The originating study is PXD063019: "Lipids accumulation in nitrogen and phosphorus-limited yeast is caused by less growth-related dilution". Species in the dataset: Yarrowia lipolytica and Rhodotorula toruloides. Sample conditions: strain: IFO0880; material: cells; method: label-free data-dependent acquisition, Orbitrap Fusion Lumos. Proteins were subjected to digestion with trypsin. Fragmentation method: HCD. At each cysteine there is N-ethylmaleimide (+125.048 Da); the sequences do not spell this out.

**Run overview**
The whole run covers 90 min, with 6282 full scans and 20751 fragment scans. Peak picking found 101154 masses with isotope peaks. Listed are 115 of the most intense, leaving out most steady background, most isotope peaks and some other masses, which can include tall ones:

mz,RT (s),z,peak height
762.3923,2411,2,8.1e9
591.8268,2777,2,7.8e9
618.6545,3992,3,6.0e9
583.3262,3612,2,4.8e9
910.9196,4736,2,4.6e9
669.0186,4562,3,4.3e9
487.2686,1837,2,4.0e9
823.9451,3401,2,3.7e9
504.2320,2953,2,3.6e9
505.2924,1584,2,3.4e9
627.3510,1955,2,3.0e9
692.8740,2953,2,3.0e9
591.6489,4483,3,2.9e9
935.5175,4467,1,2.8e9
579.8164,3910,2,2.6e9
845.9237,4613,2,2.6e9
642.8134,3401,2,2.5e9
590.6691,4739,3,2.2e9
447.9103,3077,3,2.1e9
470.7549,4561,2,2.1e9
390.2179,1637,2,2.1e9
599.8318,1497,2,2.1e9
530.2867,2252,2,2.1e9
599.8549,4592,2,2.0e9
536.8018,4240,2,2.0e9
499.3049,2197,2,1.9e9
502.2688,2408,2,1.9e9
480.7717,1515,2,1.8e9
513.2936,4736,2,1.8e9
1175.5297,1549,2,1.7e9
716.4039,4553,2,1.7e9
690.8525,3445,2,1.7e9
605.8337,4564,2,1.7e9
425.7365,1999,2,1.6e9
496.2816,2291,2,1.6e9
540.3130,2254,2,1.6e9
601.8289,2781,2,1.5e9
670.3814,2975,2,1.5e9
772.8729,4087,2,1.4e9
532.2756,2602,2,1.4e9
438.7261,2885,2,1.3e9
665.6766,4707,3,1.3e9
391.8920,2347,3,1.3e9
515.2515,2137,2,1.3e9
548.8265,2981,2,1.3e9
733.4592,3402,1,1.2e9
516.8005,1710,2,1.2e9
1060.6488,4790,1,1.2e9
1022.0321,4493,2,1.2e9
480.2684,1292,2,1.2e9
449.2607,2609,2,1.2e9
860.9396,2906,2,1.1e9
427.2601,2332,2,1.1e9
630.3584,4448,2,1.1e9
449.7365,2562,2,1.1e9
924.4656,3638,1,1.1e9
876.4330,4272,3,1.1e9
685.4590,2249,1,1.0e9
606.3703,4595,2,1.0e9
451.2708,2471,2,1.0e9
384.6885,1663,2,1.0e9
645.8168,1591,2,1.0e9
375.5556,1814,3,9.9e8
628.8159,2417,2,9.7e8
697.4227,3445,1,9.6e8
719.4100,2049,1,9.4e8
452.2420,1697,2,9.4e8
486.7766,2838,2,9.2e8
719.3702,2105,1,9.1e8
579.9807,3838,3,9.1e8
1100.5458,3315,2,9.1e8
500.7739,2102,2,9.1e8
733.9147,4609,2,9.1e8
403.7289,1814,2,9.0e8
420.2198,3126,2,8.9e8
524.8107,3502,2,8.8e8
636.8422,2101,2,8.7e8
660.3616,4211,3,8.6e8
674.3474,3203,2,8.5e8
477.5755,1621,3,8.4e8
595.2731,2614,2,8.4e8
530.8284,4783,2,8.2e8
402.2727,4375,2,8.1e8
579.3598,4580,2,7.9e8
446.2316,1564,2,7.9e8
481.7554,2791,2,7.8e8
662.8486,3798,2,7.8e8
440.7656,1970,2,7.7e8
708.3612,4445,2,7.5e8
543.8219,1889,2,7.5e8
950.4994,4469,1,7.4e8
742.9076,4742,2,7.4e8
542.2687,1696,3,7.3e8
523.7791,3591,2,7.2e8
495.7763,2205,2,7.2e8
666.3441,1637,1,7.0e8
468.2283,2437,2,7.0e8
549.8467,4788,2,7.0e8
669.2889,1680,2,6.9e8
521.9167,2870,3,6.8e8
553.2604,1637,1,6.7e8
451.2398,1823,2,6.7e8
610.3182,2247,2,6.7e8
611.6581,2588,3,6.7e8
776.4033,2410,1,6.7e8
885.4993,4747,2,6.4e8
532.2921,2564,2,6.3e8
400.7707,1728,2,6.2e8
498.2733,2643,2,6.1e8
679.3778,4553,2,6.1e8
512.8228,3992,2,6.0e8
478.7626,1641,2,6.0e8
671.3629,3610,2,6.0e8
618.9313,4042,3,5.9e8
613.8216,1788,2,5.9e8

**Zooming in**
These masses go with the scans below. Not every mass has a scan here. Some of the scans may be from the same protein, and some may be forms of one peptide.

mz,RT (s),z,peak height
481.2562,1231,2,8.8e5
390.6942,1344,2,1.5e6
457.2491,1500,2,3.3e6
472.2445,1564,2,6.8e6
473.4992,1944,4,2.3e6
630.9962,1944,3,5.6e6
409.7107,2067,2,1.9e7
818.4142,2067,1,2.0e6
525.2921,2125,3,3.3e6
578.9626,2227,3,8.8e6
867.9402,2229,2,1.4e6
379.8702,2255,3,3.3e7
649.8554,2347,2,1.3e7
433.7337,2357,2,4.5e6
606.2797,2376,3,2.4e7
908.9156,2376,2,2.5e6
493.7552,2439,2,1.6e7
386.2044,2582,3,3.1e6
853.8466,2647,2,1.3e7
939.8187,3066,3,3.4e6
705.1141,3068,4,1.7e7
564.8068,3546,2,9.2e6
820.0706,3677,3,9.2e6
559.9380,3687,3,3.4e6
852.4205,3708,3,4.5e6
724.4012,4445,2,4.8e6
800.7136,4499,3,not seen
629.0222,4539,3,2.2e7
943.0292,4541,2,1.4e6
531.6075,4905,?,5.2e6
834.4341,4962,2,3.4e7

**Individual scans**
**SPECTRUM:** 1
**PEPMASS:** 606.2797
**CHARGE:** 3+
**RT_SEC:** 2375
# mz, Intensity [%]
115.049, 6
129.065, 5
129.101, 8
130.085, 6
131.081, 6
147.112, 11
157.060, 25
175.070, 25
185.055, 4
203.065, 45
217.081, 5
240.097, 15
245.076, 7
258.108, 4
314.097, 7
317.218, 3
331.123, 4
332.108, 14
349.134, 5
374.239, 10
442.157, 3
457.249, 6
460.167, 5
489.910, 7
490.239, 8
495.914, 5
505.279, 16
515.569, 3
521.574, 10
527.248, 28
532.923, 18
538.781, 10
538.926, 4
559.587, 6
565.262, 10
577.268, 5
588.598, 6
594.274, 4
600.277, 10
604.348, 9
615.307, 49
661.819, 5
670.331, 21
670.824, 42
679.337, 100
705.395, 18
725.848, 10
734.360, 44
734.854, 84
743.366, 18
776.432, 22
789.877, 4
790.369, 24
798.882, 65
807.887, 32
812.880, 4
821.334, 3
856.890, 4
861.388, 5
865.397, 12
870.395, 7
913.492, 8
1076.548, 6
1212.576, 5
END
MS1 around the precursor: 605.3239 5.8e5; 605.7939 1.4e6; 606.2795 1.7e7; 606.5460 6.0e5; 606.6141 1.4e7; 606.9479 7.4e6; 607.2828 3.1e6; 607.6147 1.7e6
ID: SDEQQH(ox)YHATVMGGLK
Match probability: 99%
Protein: BY PROTMAP: gi|342321546|gb|EGU13479.1| D-amino-acid oxidase [Rhodotorula glutinis ATCC 204091] (FGENESH: predicted gene_8.264, A0A0K3CHW6)
Identified fragments:
115.049	internal-GG
129.101	y(1)-H2O
130.085	y(1)-NH3
147.112	y(1)
175.070	a(2)
185.055	b(2)-H2O
203.065	b(2)
217.081	internal-DE-CO
240.097	internal-EQ-H2O
245.076	internal-DE
258.108	internal-EQ
314.097	b(3)-H2O
317.218	y(3)
332.108	b(3)
374.239	y(4)
442.157	b(4)-H2O
457.249	y(9)++
460.167	b(4)
495.914	y(13)+++
505.279	y(5)
538.781	y(10)++
538.926	y(14)+++
577.268	y(15)+++
600.277	parent-H2O+++
604.348	y(6)
615.307	y(11)++
670.331	y(12)-H2O++
670.824	y(12)-NH3++
679.337	y(12)++
705.395	y(7)
734.360	y(13)-H2O++
734.854	y(13)-NH3++
743.366	y(13)++
776.432	y(8)
798.882	y(14)-H2O++
807.887	y(14)++
856.890	y(15)-NH3++
865.397	y(15)++
913.492	y(9)
1076.548	y(10)
1212.576	y(11)-NH3

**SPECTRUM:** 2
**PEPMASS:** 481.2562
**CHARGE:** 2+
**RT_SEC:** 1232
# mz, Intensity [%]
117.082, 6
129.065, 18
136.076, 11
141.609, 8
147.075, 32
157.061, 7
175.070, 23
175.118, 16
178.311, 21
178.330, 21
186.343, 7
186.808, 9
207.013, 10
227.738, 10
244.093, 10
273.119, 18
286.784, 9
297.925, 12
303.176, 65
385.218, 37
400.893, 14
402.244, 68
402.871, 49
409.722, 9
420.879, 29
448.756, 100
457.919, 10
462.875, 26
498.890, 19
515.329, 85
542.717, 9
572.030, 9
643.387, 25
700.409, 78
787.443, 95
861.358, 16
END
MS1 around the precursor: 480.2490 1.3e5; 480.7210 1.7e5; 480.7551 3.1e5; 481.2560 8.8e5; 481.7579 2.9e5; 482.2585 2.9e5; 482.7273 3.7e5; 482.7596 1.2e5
ID: SSSGQLVGAR
Match probability: 99%
Protein: Uncharacterized protein (FGENESH: predicted gene_9.200, A0A0K3CJ72)
Identified fragments:
129.065	internal-GA
147.075	a(2)
157.061	b(2)-H2O
175.070	b(2)
175.118	y(1)
244.093	b(3)-H2O
273.119	internal-SGQ
303.176	y(3)
385.218	y(4)-NH3
402.244	y(4)
515.329	y(5)
643.387	y(6)
700.409	y(7)
787.443	y(8)

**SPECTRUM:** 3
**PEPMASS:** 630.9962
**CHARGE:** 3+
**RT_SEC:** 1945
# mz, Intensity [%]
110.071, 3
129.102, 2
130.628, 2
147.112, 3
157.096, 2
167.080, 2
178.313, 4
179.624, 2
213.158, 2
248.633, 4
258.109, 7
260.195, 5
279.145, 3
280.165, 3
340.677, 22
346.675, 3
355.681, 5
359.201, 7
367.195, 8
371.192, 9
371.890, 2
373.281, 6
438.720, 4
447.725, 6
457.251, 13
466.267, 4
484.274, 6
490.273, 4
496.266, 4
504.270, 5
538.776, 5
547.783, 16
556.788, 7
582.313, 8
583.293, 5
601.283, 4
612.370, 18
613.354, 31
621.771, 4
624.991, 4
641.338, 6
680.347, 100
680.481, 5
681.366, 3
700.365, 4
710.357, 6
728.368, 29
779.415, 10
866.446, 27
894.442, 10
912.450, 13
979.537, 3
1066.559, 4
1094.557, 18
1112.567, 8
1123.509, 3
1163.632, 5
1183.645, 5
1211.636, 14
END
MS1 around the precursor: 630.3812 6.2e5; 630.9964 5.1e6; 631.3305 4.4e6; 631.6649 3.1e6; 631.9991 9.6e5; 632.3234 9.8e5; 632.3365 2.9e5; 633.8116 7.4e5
ID: RASAAPSSPSLSVPSHPSR
Match probability: 99%
Protein: Transmembrane adaptor Erv26-domain containing protein (AAT19DRAFT_8511, A0A2T0AHF7)
Identified fragments:
110.071	imm H
248.633	y(4)++
340.677	y(6)++
355.681	b(8)-H2O++
359.201	y(3)
371.192	internal-SVPS
447.725	b(10)-H2O++
457.251	b(5)
484.274	internal-PSLSV
490.273	y(9)++
496.266	y(4)
504.270	b(11)-H2O++
547.783	b(12)-H2O++
556.788	b(12)++
582.313	y(11)++
583.293	y(5)
624.991	parent-H2O+++
641.338	b(7)
680.347	y(6)
710.357	b(8)-H2O
728.368	b(8)
779.415	y(7)
866.446	y(8)
894.442	b(10)-H2O
912.450	b(10)
979.537	y(9)
1066.559	y(10)
1094.557	b(12)-H2O
1112.567	b(12)
1183.645	a(13)
1211.636	b(13)

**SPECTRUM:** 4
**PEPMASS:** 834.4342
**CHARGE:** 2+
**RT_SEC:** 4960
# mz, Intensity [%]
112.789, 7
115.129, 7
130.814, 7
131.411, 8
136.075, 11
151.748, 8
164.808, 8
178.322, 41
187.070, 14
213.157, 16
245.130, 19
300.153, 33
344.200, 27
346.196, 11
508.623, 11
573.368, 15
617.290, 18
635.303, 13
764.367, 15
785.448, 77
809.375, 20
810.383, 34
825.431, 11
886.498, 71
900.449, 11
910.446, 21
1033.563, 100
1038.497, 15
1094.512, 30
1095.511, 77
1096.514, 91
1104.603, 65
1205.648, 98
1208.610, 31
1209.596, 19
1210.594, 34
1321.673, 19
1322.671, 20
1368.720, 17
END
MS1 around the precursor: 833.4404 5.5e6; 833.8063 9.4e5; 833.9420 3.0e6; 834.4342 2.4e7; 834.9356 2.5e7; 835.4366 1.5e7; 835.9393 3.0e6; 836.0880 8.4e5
ID: GELYTAFTPDLTALR
Match probability: 99%
Protein: FGENESH: predicted gene_11.38 protein (FGENESH: predicted gene_11.38, A0A0K3CR49)
Identified fragments:
136.075	imm Y
187.070	b(2)
300.153	b(3)
573.368	y(5)
617.290	b(6)-H2O
635.303	b(6)
764.367	b(7)-H2O
785.448	y(7)
825.431	parent-H2O++
886.498	y(8)
1033.563	y(9)
1095.511	b(10)
1096.514	b(10) M+1
1104.603	y(10)
1205.648	y(11)
1368.720	y(12)

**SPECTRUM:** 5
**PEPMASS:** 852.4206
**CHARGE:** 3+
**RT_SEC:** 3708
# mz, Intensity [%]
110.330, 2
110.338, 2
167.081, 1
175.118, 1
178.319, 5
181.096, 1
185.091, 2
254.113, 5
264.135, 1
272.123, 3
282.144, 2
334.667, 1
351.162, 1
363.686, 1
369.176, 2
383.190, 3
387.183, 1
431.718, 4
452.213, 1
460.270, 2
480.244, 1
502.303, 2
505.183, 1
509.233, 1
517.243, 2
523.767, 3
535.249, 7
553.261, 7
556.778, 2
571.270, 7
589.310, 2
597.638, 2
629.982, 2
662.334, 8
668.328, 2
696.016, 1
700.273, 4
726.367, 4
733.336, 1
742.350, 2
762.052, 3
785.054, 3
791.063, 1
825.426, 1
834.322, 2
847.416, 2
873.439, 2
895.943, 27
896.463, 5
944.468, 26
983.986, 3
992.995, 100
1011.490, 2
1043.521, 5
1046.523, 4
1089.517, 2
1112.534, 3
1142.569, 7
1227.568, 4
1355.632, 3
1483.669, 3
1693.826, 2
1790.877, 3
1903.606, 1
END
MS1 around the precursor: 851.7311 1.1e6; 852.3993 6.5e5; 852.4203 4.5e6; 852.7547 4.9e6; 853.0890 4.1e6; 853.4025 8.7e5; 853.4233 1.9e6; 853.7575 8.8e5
ID: PSSPTTPPPPIQQDTDAVHEWVR
Match probability: 99%
Protein: Small ribosomal subunit protein uS5m (FGENESH: predicted gene_9.98, A0A0K3CNY6)
Identified fragments:
167.081	b(2)-H2O
175.118	y(1)
185.091	b(2)
254.113	b(3)-H2O
272.123	b(3)
351.162	b(4)-H2O
363.686	y(5)++
369.176	b(4)
452.213	b(5)-H2O
460.270	y(3)
502.303	internal-PPPPI
553.261	b(6)-H2O
556.778	y(9)++
571.270	b(6)
589.310	y(4)
668.328	b(7)
726.367	y(5)
733.336	y(12)-H2O++
742.350	y(12)++
762.052	y(20)+++
791.063	y(21)+++
825.426	y(6)
847.416	y(14)++
895.943	y(15)++
896.463	y(7)
944.468	y(16)++
983.986	b(19)++
992.995	y(17)++
1011.490	y(8)
1043.521	y(18)++
1112.534	y(9)
1142.569	y(20)++
1227.568	y(10)
1355.632	y(11)
1693.826	y(14)
1790.877	y(15)

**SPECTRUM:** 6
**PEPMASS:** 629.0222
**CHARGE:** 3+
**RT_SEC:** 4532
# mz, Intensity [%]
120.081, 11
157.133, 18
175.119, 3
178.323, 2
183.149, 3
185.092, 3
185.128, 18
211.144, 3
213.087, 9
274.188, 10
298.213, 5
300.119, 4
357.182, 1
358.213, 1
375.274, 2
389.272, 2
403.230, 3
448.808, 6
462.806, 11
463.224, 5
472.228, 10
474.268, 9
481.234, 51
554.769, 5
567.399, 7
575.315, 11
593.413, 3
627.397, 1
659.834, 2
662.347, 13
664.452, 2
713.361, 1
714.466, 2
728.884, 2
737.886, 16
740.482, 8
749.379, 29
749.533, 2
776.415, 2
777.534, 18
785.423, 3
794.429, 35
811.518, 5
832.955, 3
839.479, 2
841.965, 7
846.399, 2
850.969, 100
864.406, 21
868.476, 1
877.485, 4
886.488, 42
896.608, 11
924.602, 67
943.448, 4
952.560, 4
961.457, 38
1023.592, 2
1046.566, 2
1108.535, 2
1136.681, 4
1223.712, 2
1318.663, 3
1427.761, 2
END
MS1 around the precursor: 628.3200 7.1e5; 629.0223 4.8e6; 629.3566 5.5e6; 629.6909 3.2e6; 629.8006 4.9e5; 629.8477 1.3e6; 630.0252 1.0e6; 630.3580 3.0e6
ID: LALLRPLFPDSSTAEVR
Match probability: 99%
Protein: Small ribosomal subunit protein uS5m (FGENESH: predicted gene_9.98, A0A0K3CNY6)
Identified fragments:
120.081	imm F
157.133	a(2)
175.119	y(1)
183.149	internal-PL-CO
185.092	internal-PD-CO
185.128	b(2)
211.144	internal-PL
213.087	internal-PD
274.188	y(2)
298.213	b(3)
300.119	internal-PDS
358.213	internal-PLF
389.272	b(7)++
403.230	y(3)
462.806	b(8)++
472.228	y(9)-H2O++
474.268	y(4)
481.234	y(9)++
554.769	y(10)++
567.399	b(5)
575.315	y(5)
659.834	y(12)++
662.347	y(6)
664.452	b(6)
728.884	y(13)-H2O++
737.886	y(13)++
749.379	y(7)
777.534	b(7)
785.423	y(14)-H2O++
794.429	y(14)++
841.965	y(15)-H2O++
846.399	y(8)-H2O
850.969	y(15)++
864.406	y(8)
877.485	y(16)-H2O++
886.488	y(16)++
896.608	a(8)
924.602	b(8)
943.448	y(9)-H2O
961.457	y(9)
1108.535	y(10)
1136.681	b(10)
1223.712	b(11)
1318.663	y(12)

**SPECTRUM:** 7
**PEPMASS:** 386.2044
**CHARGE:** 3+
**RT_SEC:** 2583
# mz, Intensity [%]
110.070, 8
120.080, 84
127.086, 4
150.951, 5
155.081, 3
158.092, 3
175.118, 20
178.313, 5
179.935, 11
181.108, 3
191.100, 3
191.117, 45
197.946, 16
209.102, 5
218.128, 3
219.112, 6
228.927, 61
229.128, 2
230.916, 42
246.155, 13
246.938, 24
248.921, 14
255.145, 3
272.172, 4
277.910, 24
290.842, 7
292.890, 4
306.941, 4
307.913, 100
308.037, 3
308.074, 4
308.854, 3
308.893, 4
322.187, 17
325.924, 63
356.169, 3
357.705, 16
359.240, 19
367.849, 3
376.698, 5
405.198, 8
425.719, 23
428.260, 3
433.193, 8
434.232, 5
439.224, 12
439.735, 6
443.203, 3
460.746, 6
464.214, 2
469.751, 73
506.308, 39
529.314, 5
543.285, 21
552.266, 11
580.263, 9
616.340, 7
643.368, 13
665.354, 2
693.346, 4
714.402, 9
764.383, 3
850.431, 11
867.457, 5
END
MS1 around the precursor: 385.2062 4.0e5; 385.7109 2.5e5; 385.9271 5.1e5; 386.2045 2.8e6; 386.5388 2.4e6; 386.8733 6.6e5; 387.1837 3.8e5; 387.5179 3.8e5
ID: no reliable match

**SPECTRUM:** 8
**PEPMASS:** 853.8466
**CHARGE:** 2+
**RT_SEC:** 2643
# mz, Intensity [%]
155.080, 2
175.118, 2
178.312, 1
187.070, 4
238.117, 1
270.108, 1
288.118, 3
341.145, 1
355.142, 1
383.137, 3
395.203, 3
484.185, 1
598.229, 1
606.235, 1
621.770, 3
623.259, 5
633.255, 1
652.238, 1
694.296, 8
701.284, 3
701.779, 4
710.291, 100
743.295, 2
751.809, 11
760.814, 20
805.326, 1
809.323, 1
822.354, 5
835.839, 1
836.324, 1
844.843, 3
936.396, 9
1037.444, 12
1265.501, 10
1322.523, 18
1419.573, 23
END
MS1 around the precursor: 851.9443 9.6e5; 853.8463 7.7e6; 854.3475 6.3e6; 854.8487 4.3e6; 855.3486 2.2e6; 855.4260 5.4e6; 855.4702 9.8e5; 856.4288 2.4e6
ID: ADTPGCTNQACGYR
Match probability: 99%
Protein: thioredoxin-dependent peroxiredoxin (RHTO0S_05e01266g, A0A061AT10)
Identified fragments:
155.080	internal-PG
175.118	y(1)
187.070	b(2)
270.108	b(3)-H2O
288.118	b(3)
383.137	internal-PGC
395.203	y(3)
484.185	internal-TPGC
598.229	internal-PGCTN
606.235	y(4)-NH3
623.259	y(4)
633.255	y(9)++
652.238	b(6)-H2O
694.296	y(5)
701.284	y(11)-H2O++
701.779	y(11)-NH3++
710.291	y(11)++
751.809	y(12)-H2O++
760.814	y(12)++
805.326	y(6)-NH3
809.323	y(13)-H2O++
822.354	y(6)
844.843	parent-H2O++
936.396	y(7)
1037.444	y(8)
1265.501	y(9)
1322.523	y(10)
1419.573	y(11)

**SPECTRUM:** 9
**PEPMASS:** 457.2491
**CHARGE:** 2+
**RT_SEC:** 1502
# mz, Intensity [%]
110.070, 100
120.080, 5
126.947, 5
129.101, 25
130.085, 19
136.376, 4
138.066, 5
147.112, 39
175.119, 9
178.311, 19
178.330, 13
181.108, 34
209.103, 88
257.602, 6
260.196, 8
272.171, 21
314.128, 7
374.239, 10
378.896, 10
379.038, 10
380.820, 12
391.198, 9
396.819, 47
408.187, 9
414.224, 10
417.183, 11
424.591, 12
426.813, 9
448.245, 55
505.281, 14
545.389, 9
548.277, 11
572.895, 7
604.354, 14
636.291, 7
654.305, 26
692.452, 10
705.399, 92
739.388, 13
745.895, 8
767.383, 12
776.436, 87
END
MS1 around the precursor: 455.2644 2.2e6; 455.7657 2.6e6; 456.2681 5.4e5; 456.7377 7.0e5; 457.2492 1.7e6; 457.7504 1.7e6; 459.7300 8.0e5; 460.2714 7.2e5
Against scan 1, the neutral mass is about 903.33 Da lighter. Shared peaks include scan 1's y(1), y(4), y(5), y(6), y(7) and y(8).
ID: HATVMGGLK
Match probability: 99%
Protein: BY PROTMAP: gi|342321546|gb|EGU13479.1| D-amino-acid oxidase [Rhodotorula glutinis ATCC 204091] (FGENESH: predicted gene_8.264, A0A0K3CHW6)
Identified fragments:
110.070	imm H
129.101	y(1)-H2O
130.085	y(1)-NH3
147.112	y(1)
181.108	a(2)
209.103	b(2)
260.196	y(2)
374.239	y(4)
448.245	parent-H2O++
505.281	y(5)
604.354	y(6)
636.291	b(7)-H2O
654.305	b(7)
705.399	y(7)
739.388	a(8)
767.383	b(8)
776.436	y(8)

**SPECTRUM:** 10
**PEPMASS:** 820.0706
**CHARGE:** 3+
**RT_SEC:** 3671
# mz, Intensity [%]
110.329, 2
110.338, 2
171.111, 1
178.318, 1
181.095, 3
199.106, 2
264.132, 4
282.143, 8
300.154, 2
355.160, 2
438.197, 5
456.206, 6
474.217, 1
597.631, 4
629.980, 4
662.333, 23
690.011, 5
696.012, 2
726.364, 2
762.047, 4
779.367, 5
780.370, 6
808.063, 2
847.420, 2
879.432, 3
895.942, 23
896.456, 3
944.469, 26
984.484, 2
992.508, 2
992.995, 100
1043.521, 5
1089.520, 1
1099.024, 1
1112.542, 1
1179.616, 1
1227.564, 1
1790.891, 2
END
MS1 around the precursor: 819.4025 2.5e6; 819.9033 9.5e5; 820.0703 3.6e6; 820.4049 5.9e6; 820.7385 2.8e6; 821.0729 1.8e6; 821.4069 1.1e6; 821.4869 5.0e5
Compared with scan 5, the neutral mass is about 97.05 Da lighter. Recurring here: that scan's y(10), y(14)++, y(15), y(15)++, y(16)++, y(17)++, y(18)++ and y(20)+++. Moved by the same mass: that scan's b(6) to 474.217 (b(5) here).
ID: SSPTTPPPPIQQDTDAVHEWVR
Match probability: 90%
Protein: Small ribosomal subunit protein uS5m (FGENESH: predicted gene_9.98, A0A0K3CNY6)
Identified fragments:
171.111	internal-AV
181.095	internal-PT-H2O
199.106	internal-PT
282.143	internal-PTT-H2O
300.154	internal-PTT
355.160	b(4)-H2O
456.206	b(5)-H2O
474.217	b(5)
726.364	y(5)
762.047	y(20)+++
847.420	y(14)++
879.432	y(7)-NH3
895.942	y(15)++
896.456	y(7)
944.469	y(16)++
984.484	y(17)-NH3++
992.995	y(17)++
1043.521	y(18)++
1112.542	y(9)
1227.564	y(10)
1790.891	y(15)

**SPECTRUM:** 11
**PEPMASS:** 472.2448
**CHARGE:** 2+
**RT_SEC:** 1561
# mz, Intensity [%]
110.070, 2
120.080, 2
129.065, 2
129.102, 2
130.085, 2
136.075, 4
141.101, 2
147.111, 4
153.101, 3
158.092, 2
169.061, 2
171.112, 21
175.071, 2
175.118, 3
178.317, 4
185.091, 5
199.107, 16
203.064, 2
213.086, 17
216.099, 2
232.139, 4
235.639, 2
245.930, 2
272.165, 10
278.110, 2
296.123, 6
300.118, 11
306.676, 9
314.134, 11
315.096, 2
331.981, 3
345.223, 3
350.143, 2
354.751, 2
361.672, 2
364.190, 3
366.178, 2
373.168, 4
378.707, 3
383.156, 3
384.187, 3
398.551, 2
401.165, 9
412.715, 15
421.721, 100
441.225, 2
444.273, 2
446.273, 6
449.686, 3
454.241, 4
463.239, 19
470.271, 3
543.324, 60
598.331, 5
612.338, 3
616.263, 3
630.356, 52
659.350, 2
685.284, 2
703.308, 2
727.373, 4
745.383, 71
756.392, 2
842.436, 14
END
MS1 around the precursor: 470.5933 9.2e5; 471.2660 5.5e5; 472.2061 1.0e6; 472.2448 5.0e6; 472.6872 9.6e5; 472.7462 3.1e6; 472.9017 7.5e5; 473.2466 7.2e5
ID: TPDSPTLGR
Match probability: 99%
Protein: Transmembrane adaptor Erv26-domain containing protein (AAT19DRAFT_8511, A0A2T0AHF7)
Identified fragments:
158.092	y(1)-NH3
171.112	a(2)
175.071	internal-DS-CO
175.118	y(1)
185.091	internal-SP
199.107	b(2)
203.064	internal-DS
213.086	internal-PD
232.139	y(2)
272.165	y(5)++
296.123	b(3)-H2O
300.118	internal-PDS
306.676	y(6)-H2O++
314.134	b(3)
345.223	y(3)
364.190	y(7)-H2O++
373.168	a(4)
383.156	b(4)-H2O
401.165	b(4)
412.715	y(8)-H2O++
421.721	y(8)++
446.273	y(4)
463.239	parent-H2O++
543.324	y(5)
612.338	y(6)-H2O
630.356	y(6)
727.373	y(7)-H2O
745.383	y(7)
842.436	y(8)

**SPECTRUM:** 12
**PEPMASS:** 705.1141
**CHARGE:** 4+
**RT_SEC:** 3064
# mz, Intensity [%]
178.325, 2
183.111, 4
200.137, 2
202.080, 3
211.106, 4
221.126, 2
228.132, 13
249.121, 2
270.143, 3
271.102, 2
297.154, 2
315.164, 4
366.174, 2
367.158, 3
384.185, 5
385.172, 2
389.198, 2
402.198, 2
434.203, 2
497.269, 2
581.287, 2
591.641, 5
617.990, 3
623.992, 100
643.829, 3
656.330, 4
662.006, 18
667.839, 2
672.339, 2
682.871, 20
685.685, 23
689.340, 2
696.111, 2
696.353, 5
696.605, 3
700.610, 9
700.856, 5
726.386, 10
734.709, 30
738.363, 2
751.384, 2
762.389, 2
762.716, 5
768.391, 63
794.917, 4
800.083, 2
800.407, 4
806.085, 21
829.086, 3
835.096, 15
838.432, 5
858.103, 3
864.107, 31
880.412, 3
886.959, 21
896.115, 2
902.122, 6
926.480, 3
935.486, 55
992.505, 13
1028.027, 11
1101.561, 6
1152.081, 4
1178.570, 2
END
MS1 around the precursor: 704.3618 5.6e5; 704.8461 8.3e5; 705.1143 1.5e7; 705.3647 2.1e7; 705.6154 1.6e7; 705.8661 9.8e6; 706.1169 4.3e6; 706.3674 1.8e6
ID: LNSSLTFANPPSHSPGGAGGISPVRPGSR
Match probability: 99%
Protein: BY PROTMAP: gi|647401580|emb|CDR47921.1| RHTO0S15e03686g1_1 [Rhodosporidium toruloides] (FGENESH: predicted gene_7.386, A0A0K3CI07)
Identified fragments:
200.137	a(2)
202.080	internal-NS
211.106	b(2)-NH3
221.126	internal-TF-CO
228.132	b(2)
249.121	internal-TF
297.154	b(3)-H2O
315.164	b(3)
384.185	b(4)-H2O
385.172	b(4)-NH3
402.198	b(4)
434.203	internal-TFAN
497.269	b(5)-H2O
591.641	y(19)+++
623.992	y(20)+++
662.006	y(21)+++
682.871	y(15)++
685.685	y(22)+++
700.610	parent-H2O++++
700.856	parent-NH3++++
726.386	y(16)++
734.709	y(23)+++
768.391	y(24)+++
794.917	y(17)++
806.085	y(25)+++
835.096	y(26)+++
838.432	y(18)++
864.107	y(27)+++
886.959	y(19)++
902.122	y(28)+++
926.480	y(20)-H2O++
935.486	y(20)++
992.505	y(21)++
1028.027	y(22)++
1101.561	y(23)++
1152.081	y(24)++

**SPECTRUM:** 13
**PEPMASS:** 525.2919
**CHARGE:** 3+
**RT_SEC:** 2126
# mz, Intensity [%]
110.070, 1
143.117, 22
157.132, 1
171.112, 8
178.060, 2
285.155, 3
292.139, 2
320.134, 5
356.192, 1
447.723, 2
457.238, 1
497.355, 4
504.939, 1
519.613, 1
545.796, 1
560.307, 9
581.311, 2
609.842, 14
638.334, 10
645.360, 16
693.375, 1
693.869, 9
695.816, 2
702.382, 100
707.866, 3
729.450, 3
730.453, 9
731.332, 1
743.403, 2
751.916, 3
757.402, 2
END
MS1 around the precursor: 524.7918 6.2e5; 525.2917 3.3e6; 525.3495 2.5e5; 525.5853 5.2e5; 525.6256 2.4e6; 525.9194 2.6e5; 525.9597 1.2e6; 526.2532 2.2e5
ID: AVNAVAM(ox)RPTRPFK
Match probability: 70%
Next best: AVNAVSMRPTRPFK, 20%
More than one sequence is compatible with the scan.
Identified fragments, taking the likeliest candidate:
143.117	a(2)
171.112	b(2)
285.155	b(3)
356.192	b(4)
519.613	parent-NH3+++
560.307	y(9)++
609.842	y(10)++
645.360	y(11)++
693.375	y(12)-H2O++
693.869	y(12)-NH3++
702.382	y(12)++
743.403	y(13)-NH3++
751.916	y(13)++

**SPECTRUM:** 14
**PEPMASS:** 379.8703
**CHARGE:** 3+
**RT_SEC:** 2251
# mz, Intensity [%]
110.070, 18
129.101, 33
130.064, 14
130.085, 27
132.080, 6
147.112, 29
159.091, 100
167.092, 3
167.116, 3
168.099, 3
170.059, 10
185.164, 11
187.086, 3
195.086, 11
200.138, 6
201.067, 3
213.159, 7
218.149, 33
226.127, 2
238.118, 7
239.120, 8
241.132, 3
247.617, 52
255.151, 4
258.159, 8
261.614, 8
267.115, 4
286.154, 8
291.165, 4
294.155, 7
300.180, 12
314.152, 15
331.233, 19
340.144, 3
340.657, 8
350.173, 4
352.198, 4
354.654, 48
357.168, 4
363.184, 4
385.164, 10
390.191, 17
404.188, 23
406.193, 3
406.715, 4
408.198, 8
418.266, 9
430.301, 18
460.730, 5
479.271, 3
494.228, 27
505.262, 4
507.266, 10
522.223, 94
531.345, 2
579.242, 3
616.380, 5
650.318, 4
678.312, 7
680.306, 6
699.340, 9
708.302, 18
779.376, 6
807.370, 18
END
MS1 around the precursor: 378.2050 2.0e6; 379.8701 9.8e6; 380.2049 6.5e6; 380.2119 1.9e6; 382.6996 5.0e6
ID: RCHWVIAK
Match probability: 99%
Protein: thioredoxin-dependent peroxiredoxin (RHTO0S_05e01266g, A0A061AT10)
Identified fragments:
110.070	imm H
129.101	y(1)-H2O
130.085	y(1)-NH3
147.112	y(1)
159.091	imm W
185.164	internal-VI-CO
200.138	y(2)-H2O
213.159	internal-VI
218.149	y(2)
258.159	internal-WV-CO
261.614	b(3)++
286.154	internal-WV
300.180	y(5)-NH3++
331.233	y(3)
354.654	b(4)++
357.168	a(2)
385.164	b(2)
404.188	b(5)++
430.301	y(4)
460.730	b(6)++
494.228	a(3)
522.223	b(3)
616.380	y(5)
680.306	a(4)
708.302	b(4)
779.376	a(5)
807.370	b(5)
Another precursor seems to contribute: GHVNVVVIGHVDSGK (4+), giving b(2) 195.086, y(3) 291.165, b(3) 294.155, y(4) 406.193, b(4) 408.198, y(5) 505.262, b(5) 507.266, y(7) 699.340

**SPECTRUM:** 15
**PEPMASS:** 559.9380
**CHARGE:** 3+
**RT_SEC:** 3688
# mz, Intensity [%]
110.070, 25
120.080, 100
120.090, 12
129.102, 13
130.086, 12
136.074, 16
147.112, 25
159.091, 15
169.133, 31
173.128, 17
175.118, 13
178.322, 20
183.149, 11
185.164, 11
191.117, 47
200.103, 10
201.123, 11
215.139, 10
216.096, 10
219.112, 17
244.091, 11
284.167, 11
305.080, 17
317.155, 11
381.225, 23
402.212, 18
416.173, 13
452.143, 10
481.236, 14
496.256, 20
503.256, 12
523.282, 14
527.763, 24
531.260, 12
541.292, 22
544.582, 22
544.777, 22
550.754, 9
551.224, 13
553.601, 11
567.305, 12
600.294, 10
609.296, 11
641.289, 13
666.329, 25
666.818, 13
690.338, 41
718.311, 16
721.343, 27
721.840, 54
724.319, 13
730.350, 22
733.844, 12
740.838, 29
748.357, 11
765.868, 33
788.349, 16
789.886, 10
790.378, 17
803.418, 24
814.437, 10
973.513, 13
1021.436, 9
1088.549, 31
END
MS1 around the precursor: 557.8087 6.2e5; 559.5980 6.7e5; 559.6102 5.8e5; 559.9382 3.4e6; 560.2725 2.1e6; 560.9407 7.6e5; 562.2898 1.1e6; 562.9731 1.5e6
ID: FAQNEDGLLGHWYK
Match probability: 99%
Protein: BY PROTMAP: gi|342321546|gb|EGU13479.1| D-amino-acid oxidase [Rhodotorula glutinis ATCC 204091] (FGENESH: predicted gene_8.264, A0A0K3CHW6)
Identified fragments:
110.070	imm H
120.080	imm F
129.102	y(1)-H2O
130.086	y(1)-NH3
136.074	imm Y
147.112	y(1)
159.091	imm W
191.117	a(2)
200.103	internal-AQ
216.096	internal-NE-CO
219.112	b(2)
244.091	internal-NE
317.155	y(4)++
402.212	y(6)++
496.256	y(3)
544.777	y(9)++
600.294	y(10)-H2O++
609.296	y(10)++
666.329	y(11)++
690.338	y(5)
721.343	y(12)-H2O++
721.840	y(12)-NH3++
730.350	y(12)++
765.868	y(13)++
803.418	y(6)
973.513	y(8)
1088.549	y(9)

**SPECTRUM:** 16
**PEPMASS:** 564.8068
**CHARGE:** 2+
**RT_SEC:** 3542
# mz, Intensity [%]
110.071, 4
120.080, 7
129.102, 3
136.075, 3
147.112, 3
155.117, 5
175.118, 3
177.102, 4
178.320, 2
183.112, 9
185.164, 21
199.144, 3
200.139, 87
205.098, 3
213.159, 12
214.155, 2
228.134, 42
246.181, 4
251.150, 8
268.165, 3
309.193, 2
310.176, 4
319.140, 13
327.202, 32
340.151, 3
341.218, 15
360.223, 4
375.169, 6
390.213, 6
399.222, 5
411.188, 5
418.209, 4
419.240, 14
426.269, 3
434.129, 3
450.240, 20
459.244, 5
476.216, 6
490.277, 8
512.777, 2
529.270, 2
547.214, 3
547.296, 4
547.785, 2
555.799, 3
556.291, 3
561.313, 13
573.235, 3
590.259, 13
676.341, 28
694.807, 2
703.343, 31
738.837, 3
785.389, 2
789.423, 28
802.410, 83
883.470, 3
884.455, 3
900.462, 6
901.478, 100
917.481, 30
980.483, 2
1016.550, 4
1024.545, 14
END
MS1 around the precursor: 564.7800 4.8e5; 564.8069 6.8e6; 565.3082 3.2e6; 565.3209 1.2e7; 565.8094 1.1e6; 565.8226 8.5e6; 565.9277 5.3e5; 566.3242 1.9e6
ID: NLVVLNTCK
Match probability: 99%
Protein: FGENESH: predicted gene_11.38 protein (FGENESH: predicted gene_11.38, A0A0K3CR49)
Identified fragments:
129.102	y(1)-H2O
147.112	y(1)
185.164	internal-LV-CO
199.144	internal-VV
200.139	a(2)
213.159	internal-LV
228.134	b(2)
309.193	b(3)-H2O
310.176	b(3)-NH3
327.202	b(3)
375.169	y(2)
426.269	b(4)
476.216	y(3)
555.799	parent-H2O++
556.291	parent-NH3++
573.235	y(4)-NH3
590.259	y(4)
703.343	y(5)
785.389	y(6)-NH3
802.410	y(6)
883.470	y(7)-H2O
884.455	y(7)-NH3
901.478	y(7)

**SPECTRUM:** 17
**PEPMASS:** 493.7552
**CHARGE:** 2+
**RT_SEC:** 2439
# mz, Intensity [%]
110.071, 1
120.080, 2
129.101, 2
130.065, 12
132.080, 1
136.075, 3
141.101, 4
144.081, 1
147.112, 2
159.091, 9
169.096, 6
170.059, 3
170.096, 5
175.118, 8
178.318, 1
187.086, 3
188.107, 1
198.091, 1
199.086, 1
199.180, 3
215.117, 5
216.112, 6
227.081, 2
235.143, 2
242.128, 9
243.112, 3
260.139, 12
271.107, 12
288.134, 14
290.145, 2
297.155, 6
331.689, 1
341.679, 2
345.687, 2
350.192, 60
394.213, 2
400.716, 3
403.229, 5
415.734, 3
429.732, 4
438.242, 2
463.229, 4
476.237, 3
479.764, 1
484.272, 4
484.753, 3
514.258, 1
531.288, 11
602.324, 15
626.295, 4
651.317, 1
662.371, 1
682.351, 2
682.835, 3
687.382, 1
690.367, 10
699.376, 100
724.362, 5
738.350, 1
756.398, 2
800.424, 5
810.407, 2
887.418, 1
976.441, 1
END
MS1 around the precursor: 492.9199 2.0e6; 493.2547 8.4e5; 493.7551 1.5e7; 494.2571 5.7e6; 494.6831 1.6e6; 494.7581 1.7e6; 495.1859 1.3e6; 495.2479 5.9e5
ID: WTPAQIDR
Match probability: 99%
Protein: Arf-GAP domain-containing protein (AAT19DRAFT_12523, A0A2T0AGI7)
Identified fragments:
141.101	internal-PA-CO
159.091	imm W
169.096	internal-PA
175.118	y(1)
260.139	a(2)
288.134	b(2)
290.145	y(2)
297.155	internal-PAQ
341.679	y(6)-NH3++
350.192	y(6)++
400.716	y(7)++
403.229	y(3)
484.753	parent-H2O++
514.258	y(4)-NH3
531.288	y(4)
602.324	y(5)
682.351	y(6)-NH3
699.376	y(6)
800.424	y(7)

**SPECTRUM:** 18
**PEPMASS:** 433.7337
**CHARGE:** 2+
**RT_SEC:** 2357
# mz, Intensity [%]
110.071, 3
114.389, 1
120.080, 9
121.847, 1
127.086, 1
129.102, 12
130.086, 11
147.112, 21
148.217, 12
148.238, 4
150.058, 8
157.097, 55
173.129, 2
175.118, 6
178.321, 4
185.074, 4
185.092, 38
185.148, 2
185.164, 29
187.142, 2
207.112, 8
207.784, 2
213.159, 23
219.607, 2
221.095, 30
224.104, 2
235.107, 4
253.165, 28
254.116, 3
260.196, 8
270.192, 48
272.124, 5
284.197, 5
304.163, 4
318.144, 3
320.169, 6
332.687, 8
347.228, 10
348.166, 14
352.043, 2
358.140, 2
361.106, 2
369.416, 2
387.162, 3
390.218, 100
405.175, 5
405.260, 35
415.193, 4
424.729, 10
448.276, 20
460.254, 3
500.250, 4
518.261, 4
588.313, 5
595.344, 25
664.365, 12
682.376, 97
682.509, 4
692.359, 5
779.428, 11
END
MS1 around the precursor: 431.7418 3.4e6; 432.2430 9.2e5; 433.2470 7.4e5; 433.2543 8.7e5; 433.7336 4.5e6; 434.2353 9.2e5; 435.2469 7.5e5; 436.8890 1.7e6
ID: SPSFTSLK
Match probability: 99%
Protein: FGENESH: predicted gene_18.37 protein (FGENESH: predicted gene_18.37, A0A0K3CSL3)
Identified fragments:
120.080	imm F
129.102	y(1)-H2O
130.086	y(1)-NH3
147.112	y(1)
157.097	a(2)
185.092	b(2)
207.112	internal-SF-CO
235.107	internal-SF
254.116	b(3)-H2O
260.196	y(2)
272.124	b(3)
332.687	y(6)-H2O++
347.228	y(3)
390.218	y(7)++
424.729	parent-H2O++
448.276	y(4)
595.344	y(5)
664.365	y(6)-H2O
682.376	y(6)
779.428	y(7)

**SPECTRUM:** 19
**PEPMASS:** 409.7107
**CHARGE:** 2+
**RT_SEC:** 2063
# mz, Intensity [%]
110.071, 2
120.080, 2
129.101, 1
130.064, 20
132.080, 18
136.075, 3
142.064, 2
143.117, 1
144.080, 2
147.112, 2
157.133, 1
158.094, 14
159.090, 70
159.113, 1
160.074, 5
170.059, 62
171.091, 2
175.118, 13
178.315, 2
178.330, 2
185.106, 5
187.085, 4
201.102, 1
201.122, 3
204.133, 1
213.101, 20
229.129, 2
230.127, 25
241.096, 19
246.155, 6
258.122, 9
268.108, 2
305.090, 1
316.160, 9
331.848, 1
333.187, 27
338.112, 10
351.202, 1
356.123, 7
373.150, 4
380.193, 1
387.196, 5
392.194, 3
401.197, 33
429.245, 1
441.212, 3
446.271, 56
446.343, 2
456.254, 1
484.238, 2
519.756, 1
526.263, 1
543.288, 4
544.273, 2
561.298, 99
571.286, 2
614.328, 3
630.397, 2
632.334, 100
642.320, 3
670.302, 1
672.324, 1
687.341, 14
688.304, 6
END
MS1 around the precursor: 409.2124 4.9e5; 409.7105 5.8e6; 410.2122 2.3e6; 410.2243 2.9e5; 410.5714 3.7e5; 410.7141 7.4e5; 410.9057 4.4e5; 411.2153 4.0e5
ID: WADISAR
Match probability: 99%
Protein: Small ribosomal subunit protein uS5m (FGENESH: predicted gene_9.98, A0A0K3CNY6)
Identified fragments:
158.094	y(1)-NH3
159.090	imm W
175.118	y(1)
201.122	internal-IS
229.129	y(2)-NH3
230.127	a(2)
246.155	y(2)
258.122	b(2)
316.160	y(3)-NH3
333.187	y(3)
373.150	b(3)
401.197	parent-NH3++
429.245	y(4)-NH3
446.271	y(4)
543.288	y(5)-H2O
544.273	y(5)-NH3
561.298	y(5)
614.328	y(6)-H2O
632.334	y(6)

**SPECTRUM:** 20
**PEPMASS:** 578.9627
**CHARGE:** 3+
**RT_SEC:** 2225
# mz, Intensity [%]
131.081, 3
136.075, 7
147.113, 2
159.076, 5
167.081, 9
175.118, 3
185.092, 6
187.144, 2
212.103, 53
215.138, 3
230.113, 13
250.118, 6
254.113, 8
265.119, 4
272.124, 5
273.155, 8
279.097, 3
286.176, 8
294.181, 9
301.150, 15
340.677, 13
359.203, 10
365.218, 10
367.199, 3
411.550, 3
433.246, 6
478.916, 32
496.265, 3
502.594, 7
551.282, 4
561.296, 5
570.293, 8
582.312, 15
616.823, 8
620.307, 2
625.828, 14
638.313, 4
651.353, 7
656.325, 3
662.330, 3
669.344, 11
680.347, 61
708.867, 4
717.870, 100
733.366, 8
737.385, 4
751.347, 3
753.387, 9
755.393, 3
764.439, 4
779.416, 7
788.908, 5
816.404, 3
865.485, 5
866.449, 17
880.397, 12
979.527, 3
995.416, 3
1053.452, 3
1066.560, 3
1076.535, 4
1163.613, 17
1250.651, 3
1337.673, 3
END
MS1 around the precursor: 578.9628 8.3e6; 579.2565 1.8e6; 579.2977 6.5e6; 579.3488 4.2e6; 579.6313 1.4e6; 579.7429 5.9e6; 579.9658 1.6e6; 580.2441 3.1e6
Compared with scan 3, this peptide measures about 156.10 Da lighter. The peaks in common include scan 3's y(4), y(6), y(6)++, y(7), y(8), y(9), y(10) and y(11)++. Moved by the same mass: scan 3's b(5) to 301.150 (b(4) here).
ID: ASAAPSSPSLSVPSHPSR
Match probability: 99%
Protein: Transmembrane adaptor Erv26-domain containing protein (AAT19DRAFT_8511, A0A2T0AHF7)
Identified fragments:
131.081	a(2)
159.076	b(2)
167.081	internal-PS-H2O
175.118	y(1)
185.092	internal-PS
212.103	b(3)-H2O
230.113	b(3)
254.113	internal-PSS-H2O
272.124	internal-PSS
273.155	a(4)
301.150	b(4)
340.677	y(6)++
359.203	y(3)
496.265	y(4)
502.594	y(15)+++
582.312	y(11)++
616.823	y(12)-H2O++
625.828	y(12)++
662.330	y(6)-H2O
669.344	y(13)++
680.347	y(6)
708.867	y(14)-H2O++
717.870	y(14)++
753.387	y(15)++
779.416	y(7)
788.908	y(16)++
866.449	y(8)
979.527	y(9)
1066.560	y(10)
1163.613	y(11)
1250.651	y(12)
1337.673	y(13)

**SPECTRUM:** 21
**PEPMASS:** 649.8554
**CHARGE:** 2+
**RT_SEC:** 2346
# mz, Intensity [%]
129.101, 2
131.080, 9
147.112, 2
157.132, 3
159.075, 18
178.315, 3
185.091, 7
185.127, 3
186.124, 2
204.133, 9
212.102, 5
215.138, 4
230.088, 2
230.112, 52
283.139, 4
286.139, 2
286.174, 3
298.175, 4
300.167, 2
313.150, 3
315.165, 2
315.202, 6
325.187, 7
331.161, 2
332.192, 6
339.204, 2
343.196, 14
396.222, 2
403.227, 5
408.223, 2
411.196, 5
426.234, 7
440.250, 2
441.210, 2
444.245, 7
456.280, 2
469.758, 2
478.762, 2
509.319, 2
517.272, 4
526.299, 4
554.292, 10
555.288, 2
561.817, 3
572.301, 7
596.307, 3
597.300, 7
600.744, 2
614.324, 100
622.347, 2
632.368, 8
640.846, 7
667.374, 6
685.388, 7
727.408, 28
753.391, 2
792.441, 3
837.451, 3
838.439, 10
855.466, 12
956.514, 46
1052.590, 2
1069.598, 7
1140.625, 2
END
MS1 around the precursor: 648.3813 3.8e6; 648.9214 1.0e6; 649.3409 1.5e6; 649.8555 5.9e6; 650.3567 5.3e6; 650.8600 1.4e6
ID: SAALTQIPNAQGK
Match probability: 99%
Protein: BY PROTMAP: gi|342321546|gb|EGU13479.1| D-amino-acid oxidase [Rhodotorula glutinis ATCC 204091] (FGENESH: predicted gene_8.264, A0A0K3CHW6)
Identified fragments:
129.101	y(1)-H2O
131.080	a(2)
147.112	y(1)
157.132	internal-AL-CO
159.075	b(2)
185.127	internal-AL
186.124	y(2)-H2O
204.133	y(2)
212.102	b(3)-H2O
215.138	internal-LT
230.112	b(3)
283.139	internal-PNA
286.174	internal-ALT
315.165	y(3)-NH3
315.202	a(4)
325.187	b(4)-H2O
332.192	y(3)
339.204	internal-QIP
343.196	b(4)
396.222	internal-IPNA
403.227	y(4)
411.196	internal-PNAQ
426.234	b(5)-H2O
440.250	internal-TQIP
444.245	b(5)
456.280	internal-LTQI
469.758	y(9)-H2O++
478.762	y(9)++
517.272	y(5)
526.299	y(10)-H2O++
554.292	b(6)-H2O
561.817	y(11)-H2O++
572.301	b(6)
597.300	y(6)-NH3
614.324	y(6)
640.846	parent-H2O++
667.374	b(7)-H2O
685.388	b(7)
727.408	y(7)
838.439	y(8)-NH3
855.466	y(8)
956.514	y(9)
1069.598	y(10)
1140.625	y(11)

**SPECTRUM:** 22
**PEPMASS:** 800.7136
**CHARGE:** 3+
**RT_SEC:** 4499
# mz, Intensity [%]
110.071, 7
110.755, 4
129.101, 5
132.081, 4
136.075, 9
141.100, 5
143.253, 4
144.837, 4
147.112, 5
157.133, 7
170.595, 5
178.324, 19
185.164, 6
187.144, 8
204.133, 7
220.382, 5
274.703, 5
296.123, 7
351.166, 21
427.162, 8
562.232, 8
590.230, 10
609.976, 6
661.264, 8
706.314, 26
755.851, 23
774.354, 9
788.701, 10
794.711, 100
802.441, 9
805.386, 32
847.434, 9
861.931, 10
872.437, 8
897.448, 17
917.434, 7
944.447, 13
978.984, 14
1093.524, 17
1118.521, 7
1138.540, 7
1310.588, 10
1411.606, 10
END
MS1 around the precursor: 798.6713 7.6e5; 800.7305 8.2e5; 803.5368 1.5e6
ID: QPSMYALVVTGN(deam)GHGLVGCGEGK
Match probability: 95%
Protein: Small ribosomal subunit protein uS5m (FGENESH: predicted gene_9.98, A0A0K3CNY6)
Identified fragments:
110.071	imm H
129.101	y(1)-H2O
136.075	imm Y
147.112	y(1)
204.133	y(2)
296.123	b(3)-NH3
427.162	b(4)-NH3
590.230	b(5)-NH3
661.264	b(6)-NH3
706.314	y(14)++
755.851	y(15)++
774.354	y(7)
794.711	parent-H2O+++
805.386	y(16)++
861.931	y(17)++
872.437	b(8)-H2O
897.448	y(18)++
944.447	y(9)
978.984	y(19)++
1118.521	b(22)-H2O++
1138.540	y(11)
1310.588	y(13)
1411.606	y(14)

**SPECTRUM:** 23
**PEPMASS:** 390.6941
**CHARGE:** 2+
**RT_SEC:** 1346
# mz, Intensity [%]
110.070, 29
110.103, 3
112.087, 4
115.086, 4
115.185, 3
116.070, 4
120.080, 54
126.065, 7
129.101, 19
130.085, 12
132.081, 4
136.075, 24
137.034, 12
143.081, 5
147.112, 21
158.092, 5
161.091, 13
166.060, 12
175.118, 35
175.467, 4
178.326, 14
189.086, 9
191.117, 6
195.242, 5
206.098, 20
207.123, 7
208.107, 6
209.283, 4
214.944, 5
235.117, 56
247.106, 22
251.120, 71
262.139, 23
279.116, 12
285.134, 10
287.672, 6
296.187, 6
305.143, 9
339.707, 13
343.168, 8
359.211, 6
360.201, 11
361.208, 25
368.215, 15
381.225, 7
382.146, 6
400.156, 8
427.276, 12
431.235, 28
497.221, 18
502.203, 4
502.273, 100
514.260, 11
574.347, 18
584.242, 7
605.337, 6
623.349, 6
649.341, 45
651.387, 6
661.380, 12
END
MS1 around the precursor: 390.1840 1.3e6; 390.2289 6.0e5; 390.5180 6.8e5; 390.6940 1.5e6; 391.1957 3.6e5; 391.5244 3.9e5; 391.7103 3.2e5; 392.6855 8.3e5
ID: MFAAGQR
Match probability: 98%
Protein: Small ribosomal subunit protein uS5m (FGENESH: predicted gene_9.98, A0A0K3CNY6)
Identified fragments:
112.087	imm R-NH3
120.080	imm F
158.092	y(1)-NH3
175.118	y(1)
251.120	a(2)
279.116	b(2)
360.201	y(3)
431.235	y(4)
502.273	y(5)
649.341	y(6)

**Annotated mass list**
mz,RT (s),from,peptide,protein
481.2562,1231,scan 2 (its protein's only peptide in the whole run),SSSGQLVGAR,Uncharacterized protein (A0A0K3CJ72) (rests on one peptide)
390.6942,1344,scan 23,MFAAGQR,Small ribosomal subunit protein uS5m (A0A0K3CNY6)
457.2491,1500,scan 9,HATVMGGLK,BY PROTMAP: gi|342321546|gb|EGU13479.1| D-amino-acid oxidase [Rhodotorula glutinis ATCC 204091] (A0A0K3CHW6)
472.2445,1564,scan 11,TPDSPTLGR,Transmembrane adaptor Erv26-domain containing protein (A0A2T0AHF7)
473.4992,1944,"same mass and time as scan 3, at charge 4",RASAAPSSPSLSVPSHPSR,Transmembrane adaptor Erv26-domain containing protein (A0A2T0AHF7)
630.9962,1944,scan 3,RASAAPSSPSLSVPSHPSR,Transmembrane adaptor Erv26-domain containing protein (A0A2T0AHF7)
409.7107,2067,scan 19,WADISAR,Small ribosomal subunit protein uS5m (A0A0K3CNY6)
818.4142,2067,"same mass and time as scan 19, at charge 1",WADISAR,Small ribosomal subunit protein uS5m (A0A0K3CNY6)
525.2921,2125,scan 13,AVNAVAM(ox)RPTRPFK (uncertain),-
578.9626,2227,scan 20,ASAAPSSPSLSVPSHPSR,Transmembrane adaptor Erv26-domain containing protein (A0A2T0AHF7)
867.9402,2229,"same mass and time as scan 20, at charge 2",ASAAPSSPSLSVPSHPSR,Transmembrane adaptor Erv26-domain containing protein (A0A2T0AHF7)
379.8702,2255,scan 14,RCHWVIAK,thioredoxin-dependent peroxiredoxin (A0A061AT10)
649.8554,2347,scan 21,SAALTQIPNAQGK,BY PROTMAP: gi|342321546|gb|EGU13479.1| D-amino-acid oxidase [Rhodotorula glutinis ATCC 204091] (A0A0K3CHW6)
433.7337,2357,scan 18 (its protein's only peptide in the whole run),SPSFTSLK,FGENESH: predicted gene_18.37 protein (A0A0K3CSL3) (rests on one peptide)
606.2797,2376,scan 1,SDEQQH(ox)YHATVMGGLK,BY PROTMAP: gi|342321546|gb|EGU13479.1| D-amino-acid oxidase [Rhodotorula glutinis ATCC 204091] (A0A0K3CHW6)
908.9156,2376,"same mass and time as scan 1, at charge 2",SDEQQH(ox)YHATVMGGLK,BY PROTMAP: gi|342321546|gb|EGU13479.1| D-amino-acid oxidase [Rhodotorula glutinis ATCC 204091] (A0A0K3CHW6)
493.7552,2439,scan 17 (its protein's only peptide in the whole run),WTPAQIDR,Arf-GAP domain-containing protein (A0A2T0AGI7) (rests on one peptide)
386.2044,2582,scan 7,unknown,-
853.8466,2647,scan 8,ADTPGCTNQACGYR,thioredoxin-dependent peroxiredoxin (A0A061AT10)
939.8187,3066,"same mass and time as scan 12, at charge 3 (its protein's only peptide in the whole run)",LNSSLTFANPPSHSPGGAGGISPVRPGSR,BY PROTMAP: gi|647401580|emb|CDR47921.1| RHTO0S15e03686g1_1 [Rhodosporidium toruloides] (A0A0K3CI07) (rests on one peptide)
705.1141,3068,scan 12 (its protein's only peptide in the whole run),LNSSLTFANPPSHSPGGAGGISPVRPGSR,BY PROTMAP: gi|647401580|emb|CDR47921.1| RHTO0S15e03686g1_1 [Rhodosporidium toruloides] (A0A0K3CI07) (rests on one peptide)
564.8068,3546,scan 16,NLVVLNTCK,FGENESH: predicted gene_11.38 protein (A0A0K3CR49)
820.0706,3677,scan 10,SSPTTPPPPIQQDTDAVHEWVR,Small ribosomal subunit protein uS5m (A0A0K3CNY6)
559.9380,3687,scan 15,FAQNEDGLLGHWYK,BY PROTMAP: gi|342321546|gb|EGU13479.1| D-amino-acid oxidase [Rhodotorula glutinis ATCC 204091] (A0A0K3CHW6)
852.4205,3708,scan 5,PSSPTTPPPPIQQDTDAVHEWVR,Small ribosomal subunit protein uS5m (A0A0K3CNY6)
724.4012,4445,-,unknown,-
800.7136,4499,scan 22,QPSMYALVVTGN(deam)GHGLVGCGEGK,Small ribosomal subunit protein uS5m (A0A0K3CNY6)
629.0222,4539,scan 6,LALLRPLFPDSSTAEVR,Small ribosomal subunit protein uS5m (A0A0K3CNY6)
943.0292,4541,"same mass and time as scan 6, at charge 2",LALLRPLFPDSSTAEVR,Small ribosomal subunit protein uS5m (A0A0K3CNY6)
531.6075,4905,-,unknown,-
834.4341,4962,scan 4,GELYTAFTPDLTALR,FGENESH: predicted gene_11.38 protein (A0A0K3CR49)

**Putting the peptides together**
- Scans 1, 9, 15 and 21: 4 peptides of BY PROTMAP: gi|342321546|gb|EGU13479.1| D-amino-acid oxidase [Rhodotorula glutinis ATCC 204091] (FGENESH: predicted gene_8.264, A0A0K3CHW6). These scans cover residues 132-145, 533-548 and 705-717 of its 748 residues.
- Scans 3, 11 and 20: 3 peptides of Transmembrane adaptor Erv26-domain containing protein (AAT19DRAFT_8511, A0A2T0AHF7). These scans cover residues 192-219 of its 494 residues.
- Scans 4 and 16: 2 peptides of FGENESH: predicted gene_11.38 protein (FGENESH: predicted gene_11.38, A0A0K3CR49). These scans cover residues 32-46 and 124-132 of its 247 residues.
- Scans 5, 6, 10, 19, 22 and 23: 6 peptides of Small ribosomal subunit protein uS5m (FGENESH: predicted gene_9.98, A0A0K3CNY6). These scans cover residues 31-53, 188-210, 316-322, 425-441 and 914-920 of its 992 residues.
- Scans 8 and 14: 2 peptides of thioredoxin-dependent peroxiredoxin (RHTO0S_05e01266g, A0A061AT10). These scans cover residues 164-177 and 234-241 of its 279 residues.